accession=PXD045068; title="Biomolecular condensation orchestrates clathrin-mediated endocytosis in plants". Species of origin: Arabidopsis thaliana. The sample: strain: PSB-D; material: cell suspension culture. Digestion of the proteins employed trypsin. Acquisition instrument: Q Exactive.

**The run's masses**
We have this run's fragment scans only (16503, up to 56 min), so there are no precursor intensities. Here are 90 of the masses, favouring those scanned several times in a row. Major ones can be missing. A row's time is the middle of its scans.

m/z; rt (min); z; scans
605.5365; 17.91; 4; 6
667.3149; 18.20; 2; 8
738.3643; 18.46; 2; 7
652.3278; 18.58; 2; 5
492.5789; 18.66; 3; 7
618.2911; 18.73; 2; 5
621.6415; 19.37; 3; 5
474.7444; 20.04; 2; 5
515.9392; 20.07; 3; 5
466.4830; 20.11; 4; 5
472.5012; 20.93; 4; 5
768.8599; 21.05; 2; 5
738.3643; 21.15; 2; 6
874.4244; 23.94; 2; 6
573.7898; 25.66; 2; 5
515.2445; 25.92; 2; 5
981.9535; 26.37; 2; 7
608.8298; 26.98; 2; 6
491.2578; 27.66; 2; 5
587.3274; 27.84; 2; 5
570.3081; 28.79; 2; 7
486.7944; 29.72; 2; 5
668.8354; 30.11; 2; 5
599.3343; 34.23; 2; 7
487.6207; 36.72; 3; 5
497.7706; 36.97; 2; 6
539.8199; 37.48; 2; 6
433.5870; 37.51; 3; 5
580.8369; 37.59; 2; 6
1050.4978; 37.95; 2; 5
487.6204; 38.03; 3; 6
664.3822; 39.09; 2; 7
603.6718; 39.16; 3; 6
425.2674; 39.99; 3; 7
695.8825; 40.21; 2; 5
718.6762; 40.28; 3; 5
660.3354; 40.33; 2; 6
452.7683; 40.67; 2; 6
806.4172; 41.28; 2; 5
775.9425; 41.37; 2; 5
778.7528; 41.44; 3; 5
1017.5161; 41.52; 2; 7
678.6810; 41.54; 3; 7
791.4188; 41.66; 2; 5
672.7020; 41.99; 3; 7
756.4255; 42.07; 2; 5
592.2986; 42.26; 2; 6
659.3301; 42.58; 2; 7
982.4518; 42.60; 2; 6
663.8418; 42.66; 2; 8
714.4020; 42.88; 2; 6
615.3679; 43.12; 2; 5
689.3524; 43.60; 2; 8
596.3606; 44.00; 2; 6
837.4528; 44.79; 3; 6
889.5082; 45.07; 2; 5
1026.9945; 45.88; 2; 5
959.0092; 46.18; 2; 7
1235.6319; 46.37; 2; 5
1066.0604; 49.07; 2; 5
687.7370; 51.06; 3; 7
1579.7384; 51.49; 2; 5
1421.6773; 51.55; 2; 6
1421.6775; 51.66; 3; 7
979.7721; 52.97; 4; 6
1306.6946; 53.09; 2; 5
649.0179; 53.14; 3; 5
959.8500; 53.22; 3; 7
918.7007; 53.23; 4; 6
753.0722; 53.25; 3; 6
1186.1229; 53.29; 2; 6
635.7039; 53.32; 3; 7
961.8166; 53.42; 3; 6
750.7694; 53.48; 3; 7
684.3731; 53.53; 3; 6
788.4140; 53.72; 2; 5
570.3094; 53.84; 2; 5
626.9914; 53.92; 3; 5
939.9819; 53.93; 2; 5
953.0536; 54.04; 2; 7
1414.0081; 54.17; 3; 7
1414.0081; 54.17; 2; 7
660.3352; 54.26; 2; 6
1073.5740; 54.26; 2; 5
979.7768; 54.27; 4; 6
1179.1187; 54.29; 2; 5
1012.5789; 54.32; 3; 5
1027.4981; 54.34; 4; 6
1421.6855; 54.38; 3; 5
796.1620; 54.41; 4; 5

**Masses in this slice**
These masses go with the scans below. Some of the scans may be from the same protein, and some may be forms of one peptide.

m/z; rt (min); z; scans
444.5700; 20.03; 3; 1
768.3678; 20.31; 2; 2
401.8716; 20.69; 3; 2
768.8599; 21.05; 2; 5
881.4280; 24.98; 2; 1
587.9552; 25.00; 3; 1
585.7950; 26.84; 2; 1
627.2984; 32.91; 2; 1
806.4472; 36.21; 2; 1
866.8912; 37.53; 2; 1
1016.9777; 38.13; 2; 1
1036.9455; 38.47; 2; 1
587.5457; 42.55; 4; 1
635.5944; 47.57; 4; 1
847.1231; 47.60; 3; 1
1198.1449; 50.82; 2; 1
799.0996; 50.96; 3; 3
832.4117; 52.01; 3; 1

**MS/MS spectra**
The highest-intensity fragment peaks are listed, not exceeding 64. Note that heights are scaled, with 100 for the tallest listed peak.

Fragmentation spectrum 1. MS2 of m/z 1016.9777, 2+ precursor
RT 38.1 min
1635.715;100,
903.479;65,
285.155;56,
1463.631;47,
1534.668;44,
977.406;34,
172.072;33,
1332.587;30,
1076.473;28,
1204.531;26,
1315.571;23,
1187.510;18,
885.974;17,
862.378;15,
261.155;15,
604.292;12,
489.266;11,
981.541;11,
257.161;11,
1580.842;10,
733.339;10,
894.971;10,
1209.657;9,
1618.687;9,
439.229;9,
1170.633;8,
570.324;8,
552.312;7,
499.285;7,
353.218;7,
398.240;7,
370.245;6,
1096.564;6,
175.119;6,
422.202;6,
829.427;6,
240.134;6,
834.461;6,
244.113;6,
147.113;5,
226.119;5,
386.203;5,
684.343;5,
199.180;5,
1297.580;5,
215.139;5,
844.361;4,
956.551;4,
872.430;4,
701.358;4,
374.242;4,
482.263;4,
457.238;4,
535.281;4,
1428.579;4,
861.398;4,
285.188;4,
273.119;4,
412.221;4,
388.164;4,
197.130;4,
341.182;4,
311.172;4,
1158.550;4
Candidates:
1. GNLITAMQQVDEEDDINK | 0.99
Peak annotations: y1 = 147.113; b2 = 172.072; internal IT-H2O = 197.130; internal IT = 215.139; a3 = 257.161; y2 = 261.155; b3 = 285.155; a4 = 370.245; y3 = 374.242; internal MQQ = 388.164; b4 = 398.240; b5-NH3 = 482.263; y4 = 489.266; b5 = 499.285; b6-H2O = 552.312; b6 = 570.324; y5 = 604.292; b7-NH3 = 684.343; b7 = 701.358; y6 = 733.339; b8 = 829.427; y7-H2O = 844.361; y7 = 862.378; y8 = 977.406; y9 = 1076.473; y10-NH3 = 1187.510; y10 = 1204.531; y11-NH3 = 1315.571; y11 = 1332.587; y12 = 1463.631; y13 = 1534.668; y14-NH3 = 1618.687; y14 = 1635.715

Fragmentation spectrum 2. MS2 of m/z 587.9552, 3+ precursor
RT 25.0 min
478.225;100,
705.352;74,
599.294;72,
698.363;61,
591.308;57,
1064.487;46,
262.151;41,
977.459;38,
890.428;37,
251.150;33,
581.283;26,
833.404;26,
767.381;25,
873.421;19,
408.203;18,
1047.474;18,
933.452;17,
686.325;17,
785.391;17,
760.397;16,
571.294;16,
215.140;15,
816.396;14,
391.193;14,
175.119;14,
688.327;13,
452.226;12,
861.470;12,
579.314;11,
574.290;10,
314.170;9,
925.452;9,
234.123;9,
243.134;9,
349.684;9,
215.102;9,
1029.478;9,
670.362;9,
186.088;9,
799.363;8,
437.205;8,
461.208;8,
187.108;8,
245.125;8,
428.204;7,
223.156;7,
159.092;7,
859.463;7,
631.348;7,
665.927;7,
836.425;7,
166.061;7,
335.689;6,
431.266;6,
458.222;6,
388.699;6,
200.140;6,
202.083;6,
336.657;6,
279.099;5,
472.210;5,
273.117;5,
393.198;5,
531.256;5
Candidates:
1. LHGGSFVSSGQNLSESR | 0.99
Peak annotations: y1 = 175.119; internal GQ = 186.088; internal VS = 187.108; internal GGS = 202.083; a2 = 223.156; y2-NH3 = 245.125; b2 = 251.150; y2 = 262.151; internal SGQ = 273.117; b7²⁺ = 349.684; y3 = 391.193; b8²⁺ = 393.198; y7-H2O²⁺ = 408.203; y8-NH3²⁺ = 437.205; b5 = 452.226; y4 = 478.225; a6 = 571.294; y5-NH3 = 574.290; b6-H2O = 581.283; y5 = 591.308; b6 = 599.294; a7 = 670.362; b14²⁺ = 686.325; y6-NH3 = 688.327; b7 = 698.363; y6 = 705.352; b8-H2O = 767.381; b8 = 785.391; y7-NH3 = 816.396; y7 = 833.404; y8 = 890.428; y9 = 977.459; y10-NH3 = 1047.474; y10 = 1064.487

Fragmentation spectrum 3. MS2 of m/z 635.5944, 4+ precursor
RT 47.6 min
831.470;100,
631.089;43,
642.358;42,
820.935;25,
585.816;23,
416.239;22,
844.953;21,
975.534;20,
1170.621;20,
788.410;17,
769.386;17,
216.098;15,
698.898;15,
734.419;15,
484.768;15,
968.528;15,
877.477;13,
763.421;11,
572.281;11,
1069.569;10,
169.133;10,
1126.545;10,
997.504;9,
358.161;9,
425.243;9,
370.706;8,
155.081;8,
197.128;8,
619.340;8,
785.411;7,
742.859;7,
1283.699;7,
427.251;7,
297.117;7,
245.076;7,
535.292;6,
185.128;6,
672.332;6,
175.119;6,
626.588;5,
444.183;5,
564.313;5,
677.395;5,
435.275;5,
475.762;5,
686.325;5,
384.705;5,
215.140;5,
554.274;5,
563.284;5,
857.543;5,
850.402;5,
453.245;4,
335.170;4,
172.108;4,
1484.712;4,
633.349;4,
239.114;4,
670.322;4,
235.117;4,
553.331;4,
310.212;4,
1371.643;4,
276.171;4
Candidates:
1. QADFKPVLDELLTTHPGLEFLR | 0.99
Peak annotations: internal PG = 155.081; internal PV-CO = 169.133; a2 = 172.108; y1 = 175.119; internal PV = 197.128; internal LT = 215.140; internal HP = 235.117; internal TH = 239.114; internal DE = 245.076; internal FK = 276.171; b3-H2O = 297.117; internal PVL = 310.212; b6-H2O²⁺ = 335.170; internal LDE = 358.161; b7-H2O²⁺ = 384.705; y7²⁺ = 416.239; y3 = 435.275; b4-H2O = 444.183; internal LTTH = 453.245; y8-H2O²⁺ = 475.762; y8²⁺ = 484.768; y9²⁺ = 535.292; b10-H2O²⁺ = 563.284; y4 = 564.313; b10²⁺ = 572.281; y10²⁺ = 585.816; p-H2O⁴⁺ = 631.089; y11-H2O²⁺ = 633.349; y11²⁺ = 642.358; b6-NH3 = 670.322; y5 = 677.395; y12²⁺ = 698.898; y6 = 734.419; y13²⁺ = 763.421; b7-NH3 = 769.386; y14²⁺ = 820.935; y7 = 831.470; y15²⁺ = 877.477; y8 = 968.528; y17²⁺ = 975.534; b9-NH3 = 997.504; y9 = 1069.569; b10-NH3 = 1126.545; y10 = 1170.621; y11 = 1283.699

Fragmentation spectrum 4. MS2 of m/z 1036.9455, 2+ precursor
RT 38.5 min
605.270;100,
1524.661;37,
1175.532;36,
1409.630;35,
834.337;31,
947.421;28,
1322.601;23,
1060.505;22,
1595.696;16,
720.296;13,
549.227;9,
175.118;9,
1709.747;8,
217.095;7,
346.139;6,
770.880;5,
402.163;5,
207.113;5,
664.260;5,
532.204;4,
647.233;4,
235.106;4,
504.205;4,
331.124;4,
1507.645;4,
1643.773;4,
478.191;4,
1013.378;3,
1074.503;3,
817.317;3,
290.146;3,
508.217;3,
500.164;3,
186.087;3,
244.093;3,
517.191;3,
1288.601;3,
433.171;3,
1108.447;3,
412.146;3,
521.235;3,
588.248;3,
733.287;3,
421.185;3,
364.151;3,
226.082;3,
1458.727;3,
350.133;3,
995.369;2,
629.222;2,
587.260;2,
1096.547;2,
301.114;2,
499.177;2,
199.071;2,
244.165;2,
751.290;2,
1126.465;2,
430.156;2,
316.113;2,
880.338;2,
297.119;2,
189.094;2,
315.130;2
Candidates:
1. FSENADSFDLLNDPSMDR | 0.99
Peak annotations: y1 = 175.118; internal NA = 186.087; a2 = 207.113; b2-H2O = 217.095; internal EN-H2O = 226.082; b2 = 235.106; internal EN = 244.093; y2 = 290.146; internal ENA-H2O = 297.119; internal NAD = 301.114; internal ENA = 315.130; internal SEN = 331.124; b3-H2O = 346.139; internal DSF = 350.133; b3 = 364.151; internal SENA = 402.163; y3 = 421.185; internal ENAD = 430.156; b4 = 478.191; y4 = 508.217; a5 = 521.235; b5-NH3 = 532.204; b5 = 549.227; y5-H2O = 587.260; y5-NH3 = 588.248; y5 = 605.270; b6-NH3 = 647.233; b6 = 664.260; y6 = 720.296; b7 = 751.290; y7-NH3 = 817.317; y7 = 834.337; b8-H2O = 880.338; y8 = 947.421; b9-H2O = 995.369; b9 = 1013.378; y9 = 1060.505; b10-H2O = 1108.447; b10 = 1126.465; y10 = 1175.532; y11 = 1322.601; y12 = 1409.630; y13-NH3 = 1507.645; y13 = 1524.661; y14 = 1595.696; y15 = 1709.747

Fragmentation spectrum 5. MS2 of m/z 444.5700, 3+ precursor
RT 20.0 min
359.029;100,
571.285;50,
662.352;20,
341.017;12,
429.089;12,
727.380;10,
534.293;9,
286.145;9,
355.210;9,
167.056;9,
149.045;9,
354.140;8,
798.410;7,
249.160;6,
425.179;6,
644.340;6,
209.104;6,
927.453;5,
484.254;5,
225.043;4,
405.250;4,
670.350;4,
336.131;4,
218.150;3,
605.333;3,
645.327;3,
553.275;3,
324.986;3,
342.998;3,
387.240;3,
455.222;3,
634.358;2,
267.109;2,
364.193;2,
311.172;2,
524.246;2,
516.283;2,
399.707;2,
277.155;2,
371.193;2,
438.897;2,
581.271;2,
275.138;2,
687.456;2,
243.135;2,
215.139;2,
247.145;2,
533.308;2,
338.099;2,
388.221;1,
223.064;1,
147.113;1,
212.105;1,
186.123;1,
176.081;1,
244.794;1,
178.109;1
Candidates:
1. KYIEAGVSEHAK | 0.99
Peak annotations: y1 = 147.113; y3²⁺ = 178.109; internal HA = 209.104; internal IE-CO = 215.139; y2 = 218.150; internal IE = 243.135; internal YI-CO = 249.160; internal EH = 267.109; b2-NH3 = 275.138; internal YI = 277.155; y5²⁺ = 286.145; internal SEH-H2O = 336.131; internal SEH = 354.140; y3 = 355.210; y7²⁺ = 364.193; internal IEAG = 371.193; b3-H2O = 387.240; b3-NH3 = 388.221; y8²⁺ = 399.707; b3 = 405.250; internal SEHA = 425.179; p-NH3³⁺ = 438.897; y9-H2O²⁺ = 455.222; y4 = 484.254; b4-H2O = 516.283; b4 = 534.293; y5-H2O = 553.275; y5 = 571.285; b5 = 605.333; a6 = 634.358; b6-H2O = 644.340; b6-NH3 = 645.327; b6 = 662.352; y6 = 670.350; y7 = 727.380; y8 = 798.410; y9 = 927.453

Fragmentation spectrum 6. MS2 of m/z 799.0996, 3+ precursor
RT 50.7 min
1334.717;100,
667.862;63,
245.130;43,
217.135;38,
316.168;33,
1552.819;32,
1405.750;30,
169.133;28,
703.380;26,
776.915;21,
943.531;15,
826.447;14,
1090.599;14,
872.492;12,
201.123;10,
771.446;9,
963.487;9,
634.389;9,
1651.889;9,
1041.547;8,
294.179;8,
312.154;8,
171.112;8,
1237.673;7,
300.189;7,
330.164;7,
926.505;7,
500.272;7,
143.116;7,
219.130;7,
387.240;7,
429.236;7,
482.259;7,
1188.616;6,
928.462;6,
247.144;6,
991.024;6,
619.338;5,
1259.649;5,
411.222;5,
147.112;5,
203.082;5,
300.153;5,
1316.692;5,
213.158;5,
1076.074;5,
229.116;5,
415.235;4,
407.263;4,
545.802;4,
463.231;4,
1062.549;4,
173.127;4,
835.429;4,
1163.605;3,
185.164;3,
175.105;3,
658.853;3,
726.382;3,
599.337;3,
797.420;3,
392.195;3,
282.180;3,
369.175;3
Candidates:
1. LMAVESLVFAPFFATHGGILFK | 0.99
Peak annotations: internal AV-CO = 143.116; y1 = 147.112; internal AV = 171.112; internal SL-CO = 173.127; internal LV-CO = 185.164; internal SL = 201.123; internal MA = 203.082; internal LV = 213.158; a2 = 217.135; internal VE = 229.116; b2 = 245.130; internal VF = 247.144; internal SLV-H2O = 282.180; y2 = 294.179; internal AVE = 300.153; internal SLV = 300.189; internal ESL-H2O = 312.154; b3 = 316.168; internal ESL = 330.164; a4 = 387.240; internal PFF = 392.195; y3 = 407.263; b4 = 415.235; internal FAPF = 463.231; y10²⁺ = 545.802; y11²⁺ = 619.338; y6 = 634.389; y12-H2O²⁺ = 658.853; y12²⁺ = 667.862; y13²⁺ = 703.380; b7-H2O = 726.382; y7 = 771.446; y14²⁺ = 776.915; y15²⁺ = 826.447; y8 = 872.492; y17²⁺ = 926.505; y9 = 943.531; y18²⁺ = 991.024; y20²⁺ = 1076.074; y10 = 1090.599; y11 = 1237.673; y12 = 1334.717; y13 = 1405.750; y14 = 1552.819; y15 = 1651.889

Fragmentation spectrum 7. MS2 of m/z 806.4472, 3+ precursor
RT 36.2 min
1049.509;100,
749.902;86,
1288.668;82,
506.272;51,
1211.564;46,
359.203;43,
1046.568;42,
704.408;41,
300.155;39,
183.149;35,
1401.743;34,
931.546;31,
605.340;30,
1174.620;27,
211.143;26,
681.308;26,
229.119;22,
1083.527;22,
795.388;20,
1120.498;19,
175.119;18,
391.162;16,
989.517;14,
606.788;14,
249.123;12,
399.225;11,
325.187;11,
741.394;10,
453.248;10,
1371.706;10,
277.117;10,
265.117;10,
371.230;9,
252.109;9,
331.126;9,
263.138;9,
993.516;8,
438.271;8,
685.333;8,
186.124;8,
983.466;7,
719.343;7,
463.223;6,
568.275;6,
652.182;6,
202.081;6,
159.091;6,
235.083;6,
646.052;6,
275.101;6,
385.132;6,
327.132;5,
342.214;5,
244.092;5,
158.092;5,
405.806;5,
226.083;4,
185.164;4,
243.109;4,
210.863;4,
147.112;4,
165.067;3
Candidates: unidentified
A peptide near this m/z would explain some peaks: IPINQDNIVVFPSR/2 at m/z 806.45, with y1 = 175.119; b2 = 211.143; y3 = 359.203; b4 = 438.271; y4 = 506.272; y5 = 605.340; y6 = 704.408; y9 = 1046.568; y10 = 1174.620; y11 = 1288.668; y12 = 1401.743

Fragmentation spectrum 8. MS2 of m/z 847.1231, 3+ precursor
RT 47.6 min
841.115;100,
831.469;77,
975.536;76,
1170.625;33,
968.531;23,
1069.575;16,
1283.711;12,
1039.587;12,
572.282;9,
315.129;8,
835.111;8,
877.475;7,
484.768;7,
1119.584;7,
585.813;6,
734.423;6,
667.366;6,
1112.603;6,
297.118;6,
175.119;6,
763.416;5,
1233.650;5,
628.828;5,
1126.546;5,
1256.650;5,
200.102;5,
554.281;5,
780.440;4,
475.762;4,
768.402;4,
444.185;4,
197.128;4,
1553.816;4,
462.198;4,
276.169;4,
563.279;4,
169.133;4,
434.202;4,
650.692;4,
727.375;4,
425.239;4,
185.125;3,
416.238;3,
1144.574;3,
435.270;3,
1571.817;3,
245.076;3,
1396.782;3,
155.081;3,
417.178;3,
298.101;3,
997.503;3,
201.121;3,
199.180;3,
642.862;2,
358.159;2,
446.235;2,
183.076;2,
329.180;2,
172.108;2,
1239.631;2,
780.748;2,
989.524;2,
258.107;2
Same neutral mass as scan 3, in a different charge state and at about the same time. Recurring here: scan 3's y8²⁺, y9, y10, y10²⁺, y11, y13²⁺, y15²⁺ and y17²⁺.
Candidates:
1. QADFKPVLDELLTTHPGLEFLR | 0.99
Peak annotations: internal PG = 155.081; internal PV-CO = 169.133; a2 = 172.108; y1 = 175.119; b2-NH3 = 183.076; internal PV = 197.128; b2 = 200.102; internal DE = 245.076; internal FK = 276.169; b3-H2O = 297.118; b3-NH3 = 298.101; b3 = 315.129; internal LDE = 358.159; y7²⁺ = 416.238; internal PVLD = 425.239; a4 = 434.202; y3 = 435.270; b4-H2O = 444.185; b4 = 462.198; y8-H2O²⁺ = 475.762; y8²⁺ = 484.768; internal PVLDE = 554.281; b10-H2O²⁺ = 563.279; b10²⁺ = 572.282; y10²⁺ = 585.813; b11²⁺ = 628.828; internal PVLDEL = 667.366; b13-NH3²⁺ = 727.375; y6 = 734.423; y13²⁺ = 763.416; b7-H2O = 768.402; y7 = 831.469; p-H2O³⁺ = 841.115; y15²⁺ = 877.475; y8 = 968.531; y17²⁺ = 975.536; b9-NH3 = 997.503; y18²⁺ = 1039.587; y9 = 1069.575; b10-NH3 = 1126.546; y10 = 1170.625; b11-NH3 = 1239.631; b11 = 1256.650; y11 = 1283.711; y12 = 1396.782; b14-H2O = 1553.816; b14 = 1571.817

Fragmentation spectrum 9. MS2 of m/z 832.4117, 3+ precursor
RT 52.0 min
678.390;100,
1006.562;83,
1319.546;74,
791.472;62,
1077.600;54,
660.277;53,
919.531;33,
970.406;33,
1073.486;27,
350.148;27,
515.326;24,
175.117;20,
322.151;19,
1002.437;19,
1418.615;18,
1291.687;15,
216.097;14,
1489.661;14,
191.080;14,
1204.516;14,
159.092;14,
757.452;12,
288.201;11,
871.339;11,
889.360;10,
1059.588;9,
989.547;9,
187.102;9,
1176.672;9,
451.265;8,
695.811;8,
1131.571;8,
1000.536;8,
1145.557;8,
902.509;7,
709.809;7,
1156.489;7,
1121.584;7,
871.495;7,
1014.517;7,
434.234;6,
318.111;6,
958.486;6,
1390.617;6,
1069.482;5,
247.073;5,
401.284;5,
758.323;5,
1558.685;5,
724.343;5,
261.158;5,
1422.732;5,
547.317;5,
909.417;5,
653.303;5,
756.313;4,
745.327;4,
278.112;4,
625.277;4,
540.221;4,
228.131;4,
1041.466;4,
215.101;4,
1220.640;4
Candidates:
1. YWVDGHMLAMDVASQIYNILR | 0.99
Peak annotations: Imm-W = 159.092; y1 = 175.117; internal VD = 215.101; internal SQ = 216.097; internal NI = 228.131; internal MD = 247.073; internal YN = 278.112; y2 = 288.201; internal AMD = 318.111; a2 = 322.151; b2 = 350.148; y3 = 401.284; y4 = 515.326; b11²⁺ = 660.277; y5 = 678.390; b12²⁺ = 709.809; b13²⁺ = 745.327; b6 = 758.323; y6 = 791.472; b7 = 889.360; y7-NH3 = 902.509; b16²⁺ = 909.417; y7 = 919.531; b8 = 1002.437; y8 = 1006.562; y9-H2O = 1059.588; b9 = 1073.486; y9 = 1077.600; y10 = 1176.672; b10 = 1204.516; y11 = 1291.687; b11 = 1319.546; a12 = 1390.617; b12 = 1418.615; y12 = 1422.732; b13 = 1489.661; b14-H2O = 1558.685

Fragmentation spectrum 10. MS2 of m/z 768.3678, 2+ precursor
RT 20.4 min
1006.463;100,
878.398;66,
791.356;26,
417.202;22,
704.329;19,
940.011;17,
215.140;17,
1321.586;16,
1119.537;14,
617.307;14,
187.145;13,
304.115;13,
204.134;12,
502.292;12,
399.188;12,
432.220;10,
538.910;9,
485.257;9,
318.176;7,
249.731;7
Candidates:
1. LTSDLGASSSGGANNGK | 0.99
Peak annotations: a2 = 187.145; y2 = 204.134; b2 = 215.140; internal TSD = 304.115; y3 = 318.176; b4-H2O = 399.188; b4 = 417.202; y4 = 432.220; y7 = 617.307; y8 = 704.329; y9 = 791.356; y10 = 878.398; y12 = 1006.463; y13 = 1119.537; y15 = 1321.586

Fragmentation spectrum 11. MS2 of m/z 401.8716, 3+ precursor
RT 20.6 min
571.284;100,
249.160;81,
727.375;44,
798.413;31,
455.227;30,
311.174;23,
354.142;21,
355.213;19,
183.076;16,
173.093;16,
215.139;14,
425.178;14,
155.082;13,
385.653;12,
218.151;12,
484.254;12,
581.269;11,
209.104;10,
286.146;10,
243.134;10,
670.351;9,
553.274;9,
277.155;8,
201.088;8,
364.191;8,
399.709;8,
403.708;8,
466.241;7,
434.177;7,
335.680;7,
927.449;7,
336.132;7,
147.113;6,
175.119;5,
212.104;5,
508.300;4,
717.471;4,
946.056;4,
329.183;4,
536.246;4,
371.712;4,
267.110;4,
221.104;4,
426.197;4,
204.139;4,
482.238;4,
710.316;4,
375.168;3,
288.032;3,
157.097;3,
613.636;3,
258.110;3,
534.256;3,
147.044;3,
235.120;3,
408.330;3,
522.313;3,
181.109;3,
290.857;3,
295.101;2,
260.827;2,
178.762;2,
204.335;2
Compared with scan 5, the neutral mass is about 128.10 Da lighter. The peaks in common include that scan's y5, y5²⁺, y6, y7, y7²⁺, y8, y8²⁺ and y9. Moved by the same mass: scan 5's b3 to 277.155 (b2 here), b6 to 534.256 (b5 here).
Candidates:
1. YIEAGVSEHAK | 0.99
Peak annotations: y1 = 147.113; internal GV = 157.097; internal EA-CO = 173.093; internal HA-CO = 181.109; internal EA-H2O = 183.076; internal EA = 201.088; internal HA = 209.104; internal IE-CO = 215.139; y2 = 218.151; internal IE = 243.134; a2 = 249.160; internal EAG = 258.110; internal EH = 267.110; b2 = 277.155; y5²⁺ = 286.146; y6²⁺ = 335.680; internal SEH-H2O = 336.132; internal SEH = 354.142; y3 = 355.213; y7²⁺ = 364.191; y8²⁺ = 399.709; internal SEHA = 425.178; y9-H2O²⁺ = 455.227; y4-H2O = 466.241; y4 = 484.254; b5 = 534.256; y5-H2O = 553.274; y5 = 571.284; y6 = 670.351; y7 = 727.375; y8 = 798.413; y9 = 927.449

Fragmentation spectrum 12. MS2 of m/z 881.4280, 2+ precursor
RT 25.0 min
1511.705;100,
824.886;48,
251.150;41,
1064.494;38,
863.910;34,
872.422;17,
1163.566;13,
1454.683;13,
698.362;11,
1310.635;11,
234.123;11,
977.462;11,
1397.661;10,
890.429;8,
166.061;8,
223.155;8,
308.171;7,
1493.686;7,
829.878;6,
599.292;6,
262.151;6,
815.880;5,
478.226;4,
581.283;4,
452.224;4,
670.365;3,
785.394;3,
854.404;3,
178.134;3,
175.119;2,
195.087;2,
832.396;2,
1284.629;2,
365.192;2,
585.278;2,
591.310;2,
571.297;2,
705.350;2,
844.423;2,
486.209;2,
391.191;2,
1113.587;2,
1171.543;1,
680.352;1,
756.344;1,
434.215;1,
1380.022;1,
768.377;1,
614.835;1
The same neutral mass as scan 2, in a different charge state and at about the same time. Recurring here: scan 2's y2, y3, y4, y5, y6, y8, y9 and y10.
Candidates:
1. LHGGSFVSSGQNLSESR | 0.99
Peak annotations: y1 = 175.119; internal HG = 195.087; a2 = 223.155; b2 = 251.150; y2 = 262.151; b3 = 308.171; b4 = 365.192; y3 = 391.191; b5-H2O = 434.215; b5 = 452.224; y4 = 478.226; a6 = 571.297; b6-H2O = 581.283; y5 = 591.310; b6 = 599.292; a7 = 670.365; b7-H2O = 680.352; b7 = 698.362; y6 = 705.350; b8 = 785.394; y16-H2O²⁺ = 815.880; y16²⁺ = 824.886; b9 = 872.422; y8 = 890.429; y9 = 977.462; y10 = 1064.494; y11 = 1163.566; b12 = 1171.543; b13 = 1284.629; y12 = 1310.635; y13 = 1397.661; y14 = 1454.683; y15-H2O = 1493.686; y15 = 1511.705

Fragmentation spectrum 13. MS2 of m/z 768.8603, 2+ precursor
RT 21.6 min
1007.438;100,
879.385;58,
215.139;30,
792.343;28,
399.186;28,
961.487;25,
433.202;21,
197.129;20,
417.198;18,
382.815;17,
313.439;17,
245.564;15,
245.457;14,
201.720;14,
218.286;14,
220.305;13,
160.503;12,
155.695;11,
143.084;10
Against scan 10, this peptide measures about 0.99 Da heavier. Shared peaks include that scan's b2 and b4. Shifted by that mass: that scan's y4 to 433.202, y9 to 792.343, y10 to 879.385, y12 to 1007.438.
Candidates:
1. LTSDLGASSSGGANN[Deamidated]GK | 0.70
2. LTSDLGASSSGGAN[Deamidated]NGK | 0.15
The fragments leave the site open.
Peak annotations for the first candidate: b2-H2O = 197.129; b2 = 215.139; b4-H2O = 399.186; b4 = 417.198; y4 = 433.202; y9 = 792.343; y10 = 879.385; y12 = 1007.438

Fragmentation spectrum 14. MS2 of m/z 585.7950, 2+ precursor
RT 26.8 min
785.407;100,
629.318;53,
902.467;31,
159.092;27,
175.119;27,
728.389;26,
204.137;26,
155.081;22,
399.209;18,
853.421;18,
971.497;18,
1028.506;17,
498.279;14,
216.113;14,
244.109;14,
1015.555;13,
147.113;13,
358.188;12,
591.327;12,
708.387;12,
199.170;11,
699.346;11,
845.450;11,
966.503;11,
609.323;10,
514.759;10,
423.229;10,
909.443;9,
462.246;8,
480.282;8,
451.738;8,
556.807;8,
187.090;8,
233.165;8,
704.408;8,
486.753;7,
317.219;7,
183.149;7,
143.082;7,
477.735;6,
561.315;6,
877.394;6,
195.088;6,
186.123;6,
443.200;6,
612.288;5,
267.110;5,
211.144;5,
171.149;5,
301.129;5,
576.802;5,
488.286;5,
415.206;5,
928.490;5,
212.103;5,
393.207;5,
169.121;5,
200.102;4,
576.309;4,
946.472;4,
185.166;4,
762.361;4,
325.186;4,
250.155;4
Candidates:
1. AAGWGVMVSHR | 0.99
Peak annotations: b2 = 143.082; Imm-W = 159.092; y1 = 175.119; b3 = 200.102; internal GW-CO = 216.113; internal GW = 244.109; internal GWG = 301.129; y7²⁺ = 393.207; y3 = 399.209; a5 = 415.206; b5 = 443.200; y8-NH3²⁺ = 477.735; y4 = 498.279; y9²⁺ = 514.759; y5-NH3 = 612.288; y5 = 629.318; y6 = 728.389; y7 = 785.407; y9 = 1028.506

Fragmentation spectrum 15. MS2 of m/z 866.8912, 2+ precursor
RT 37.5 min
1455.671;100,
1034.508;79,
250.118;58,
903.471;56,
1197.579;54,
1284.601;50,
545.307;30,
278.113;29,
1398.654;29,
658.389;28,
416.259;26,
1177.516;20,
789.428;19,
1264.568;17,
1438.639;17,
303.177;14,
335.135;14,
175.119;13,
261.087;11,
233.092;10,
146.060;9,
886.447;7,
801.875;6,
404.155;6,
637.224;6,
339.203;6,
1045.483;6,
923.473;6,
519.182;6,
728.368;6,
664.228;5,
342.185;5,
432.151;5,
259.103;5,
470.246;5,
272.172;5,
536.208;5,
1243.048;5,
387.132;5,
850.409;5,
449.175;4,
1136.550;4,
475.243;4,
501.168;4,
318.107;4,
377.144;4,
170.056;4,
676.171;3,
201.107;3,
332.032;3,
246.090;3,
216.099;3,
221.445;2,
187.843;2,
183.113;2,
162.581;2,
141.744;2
Candidates:
1. NYGNSYMNMLEIQR | 0.99
Peak annotations: y1 = 175.119; internal MN = 246.090; a2 = 250.118; internal GNS = 259.103; b2-NH3 = 261.087; b2 = 278.113; y2 = 303.177; b3-NH3 = 318.107; b3 = 335.135; y3 = 416.259; b4-NH3 = 432.151; b4 = 449.175; b5-NH3 = 519.182; b5 = 536.208; y4 = 545.307; y5 = 658.389; y6 = 789.428; y7-NH3 = 886.447; y7 = 903.471; y8 = 1034.508; y9 = 1197.579; y10 = 1284.601; y11 = 1398.654; y12-NH3 = 1438.639; y12 = 1455.671

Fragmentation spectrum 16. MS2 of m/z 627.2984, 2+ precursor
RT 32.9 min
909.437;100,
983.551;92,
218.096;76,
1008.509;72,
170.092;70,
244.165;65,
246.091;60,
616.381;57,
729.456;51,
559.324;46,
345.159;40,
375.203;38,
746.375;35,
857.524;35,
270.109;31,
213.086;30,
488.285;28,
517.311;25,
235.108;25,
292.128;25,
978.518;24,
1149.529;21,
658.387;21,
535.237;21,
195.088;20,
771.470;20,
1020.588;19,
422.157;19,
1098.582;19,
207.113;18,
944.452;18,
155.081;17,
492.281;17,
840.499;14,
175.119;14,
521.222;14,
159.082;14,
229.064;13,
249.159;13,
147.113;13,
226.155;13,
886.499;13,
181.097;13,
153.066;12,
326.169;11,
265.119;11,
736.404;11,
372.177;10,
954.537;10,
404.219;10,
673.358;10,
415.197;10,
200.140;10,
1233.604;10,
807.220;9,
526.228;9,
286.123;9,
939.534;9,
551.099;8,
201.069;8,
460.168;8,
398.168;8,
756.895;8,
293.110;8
Candidates:
1. NMVYEEIMPK | 0.99
Peak annotations: y1 = 147.113; a2 = 218.096; y2-H2O = 226.155; b2-NH3 = 229.064; y2 = 244.165; b2 = 246.091; b3 = 345.159; internal EEI = 372.177; y3 = 375.203; internal YEE = 422.157; y4 = 488.285; internal VYEE = 521.222; internal YEEI = 535.237; y6 = 746.375; y7 = 909.437; y8 = 1008.509

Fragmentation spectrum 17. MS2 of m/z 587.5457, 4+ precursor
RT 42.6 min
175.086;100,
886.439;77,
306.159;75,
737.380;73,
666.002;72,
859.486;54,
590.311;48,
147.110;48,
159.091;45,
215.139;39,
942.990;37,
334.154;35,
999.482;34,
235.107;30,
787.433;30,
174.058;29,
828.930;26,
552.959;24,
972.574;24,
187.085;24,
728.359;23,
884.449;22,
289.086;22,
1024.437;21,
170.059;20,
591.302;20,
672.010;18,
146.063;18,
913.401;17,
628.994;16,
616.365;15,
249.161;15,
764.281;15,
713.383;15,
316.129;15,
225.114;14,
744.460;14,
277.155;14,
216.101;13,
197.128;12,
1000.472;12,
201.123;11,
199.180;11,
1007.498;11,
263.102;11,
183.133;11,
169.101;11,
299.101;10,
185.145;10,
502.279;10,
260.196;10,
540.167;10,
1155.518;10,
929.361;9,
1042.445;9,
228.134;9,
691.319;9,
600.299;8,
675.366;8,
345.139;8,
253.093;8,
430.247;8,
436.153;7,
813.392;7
Candidates:
1. FWELDGDHDFLIDKENLIK | 0.99
Peak annotations: Imm-W = 159.091; y2 = 260.196; a2 = 306.159; b2 = 334.154; y7²⁺ = 430.247; y14³⁺ = 552.959; y15³⁺ = 591.302; y5 = 616.365; y16³⁺ = 628.994; y17³⁺ = 672.010; y6 = 744.460; y14²⁺ = 828.930; y7 = 859.486; y15²⁺ = 886.439; y16²⁺ = 942.990; y8 = 972.574; y17²⁺ = 1007.498

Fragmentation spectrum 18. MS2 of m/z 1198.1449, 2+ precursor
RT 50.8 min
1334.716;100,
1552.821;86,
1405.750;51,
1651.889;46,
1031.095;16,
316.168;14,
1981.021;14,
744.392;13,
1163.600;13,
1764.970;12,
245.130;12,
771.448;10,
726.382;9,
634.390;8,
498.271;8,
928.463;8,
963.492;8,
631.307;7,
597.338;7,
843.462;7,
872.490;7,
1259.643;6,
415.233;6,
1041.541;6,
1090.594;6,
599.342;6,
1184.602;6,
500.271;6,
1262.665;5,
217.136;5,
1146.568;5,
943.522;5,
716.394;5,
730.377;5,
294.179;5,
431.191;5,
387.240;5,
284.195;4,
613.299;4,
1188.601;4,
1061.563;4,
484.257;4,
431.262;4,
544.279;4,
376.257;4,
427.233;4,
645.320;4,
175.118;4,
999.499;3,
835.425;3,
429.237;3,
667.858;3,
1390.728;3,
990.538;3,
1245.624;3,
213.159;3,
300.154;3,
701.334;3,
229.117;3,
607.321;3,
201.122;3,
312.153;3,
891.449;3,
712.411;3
The same neutral mass as scan 6, at another charge and at about the same time. Recurring here: scan 6's y8, y9, y10, y12, y12²⁺, y13, y14 and y15.
Candidates:
1. LMAVESLVFAPFFATHGGILFK | 0.99
Peak annotations: internal SL = 201.122; internal LV = 213.159; a2 = 217.136; internal VE = 229.117; b2 = 245.130; internal GIL = 284.195; y2 = 294.179; internal AVE = 300.154; b3 = 316.168; a4 = 387.240; b4 = 415.233; internal MAVE = 431.191; internal LVFA = 431.262; b5 = 544.279; b6-H2O = 613.299; b6 = 631.307; y6 = 634.390; y12²⁺ = 667.858; internal PFFATH = 701.334; a7 = 716.394; b7-H2O = 726.382; b7 = 744.392; y7 = 771.448; b8 = 843.462; y8 = 872.490; y9 = 943.522; b9 = 990.538; b10 = 1061.563; y10 = 1090.594; y12 = 1334.716; y13 = 1405.750; y14 = 1552.821; y15 = 1651.889; y16 = 1764.970; y18 = 1981.021

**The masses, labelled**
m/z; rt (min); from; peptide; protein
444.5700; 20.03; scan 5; KYIEAGVSEHAK; AVP1
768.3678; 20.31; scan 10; LTSDLGASSSGGANNGK; AVP1
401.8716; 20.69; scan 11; YIEAGVSEHAK; AVP1
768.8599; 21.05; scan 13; LTSDLGASSSGGANN[Deamidated]GK (site uncertain); AVP1
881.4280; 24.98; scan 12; LHGGSFVSSGQNLSESR; APUM3
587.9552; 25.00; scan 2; LHGGSFVSSGQNLSESR; APUM3
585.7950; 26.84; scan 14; AAGWGVMVSHR; ENO1
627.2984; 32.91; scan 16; NMVYEEIMPK; APUM3
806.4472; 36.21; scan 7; unlabelled; -
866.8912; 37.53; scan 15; NYGNSYMNMLEIQR; APUM3
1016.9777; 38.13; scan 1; GNLITAMQQVDEEDDINK; B''ALPHA
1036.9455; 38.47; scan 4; FSENADSFDLLNDPSMDR; APUM3
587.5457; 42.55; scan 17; FWELDGDHDFLIDKENLIK; B''ALPHA
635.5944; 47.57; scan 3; QADFKPVLDELLTTHPGLEFLR; B''ALPHA
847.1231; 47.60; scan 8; QADFKPVLDELLTTHPGLEFLR; B''ALPHA
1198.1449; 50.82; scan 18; LMAVESLVFAPFFATHGGILFK; AVP1
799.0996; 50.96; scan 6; LMAVESLVFAPFFATHGGILFK; AVP1
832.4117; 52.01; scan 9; YWVDGHMLAMDVASQIYNILR; B''ALPHA

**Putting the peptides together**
- Scans 1, 3, 8, 9 and 17: 4 peptides of Serine/threonine protein phosphatase 2A regulatory subunit B''alpha (B''ALPHA, Q9XGR4). These scans cover residues 205-225, 234-255, 292-309 and 326-344 of its 538 residues.
- Scans 2, 4, 12, 15 and 16: 4 peptides of Pumilio homolog 3 (APUM3, Q9ZW02). These scans cover residues 437-453, 484-515 and 657-666 of its 964 residues.
- Scans 5, 6, 10, 11, 13 and 18: 4 peptides of Pyrophosphate-energized vacuolar membrane proton pump 1 (AVP1, P31414). These scans cover residues 39-55, 699-710 and 747-768 of its 770 residues.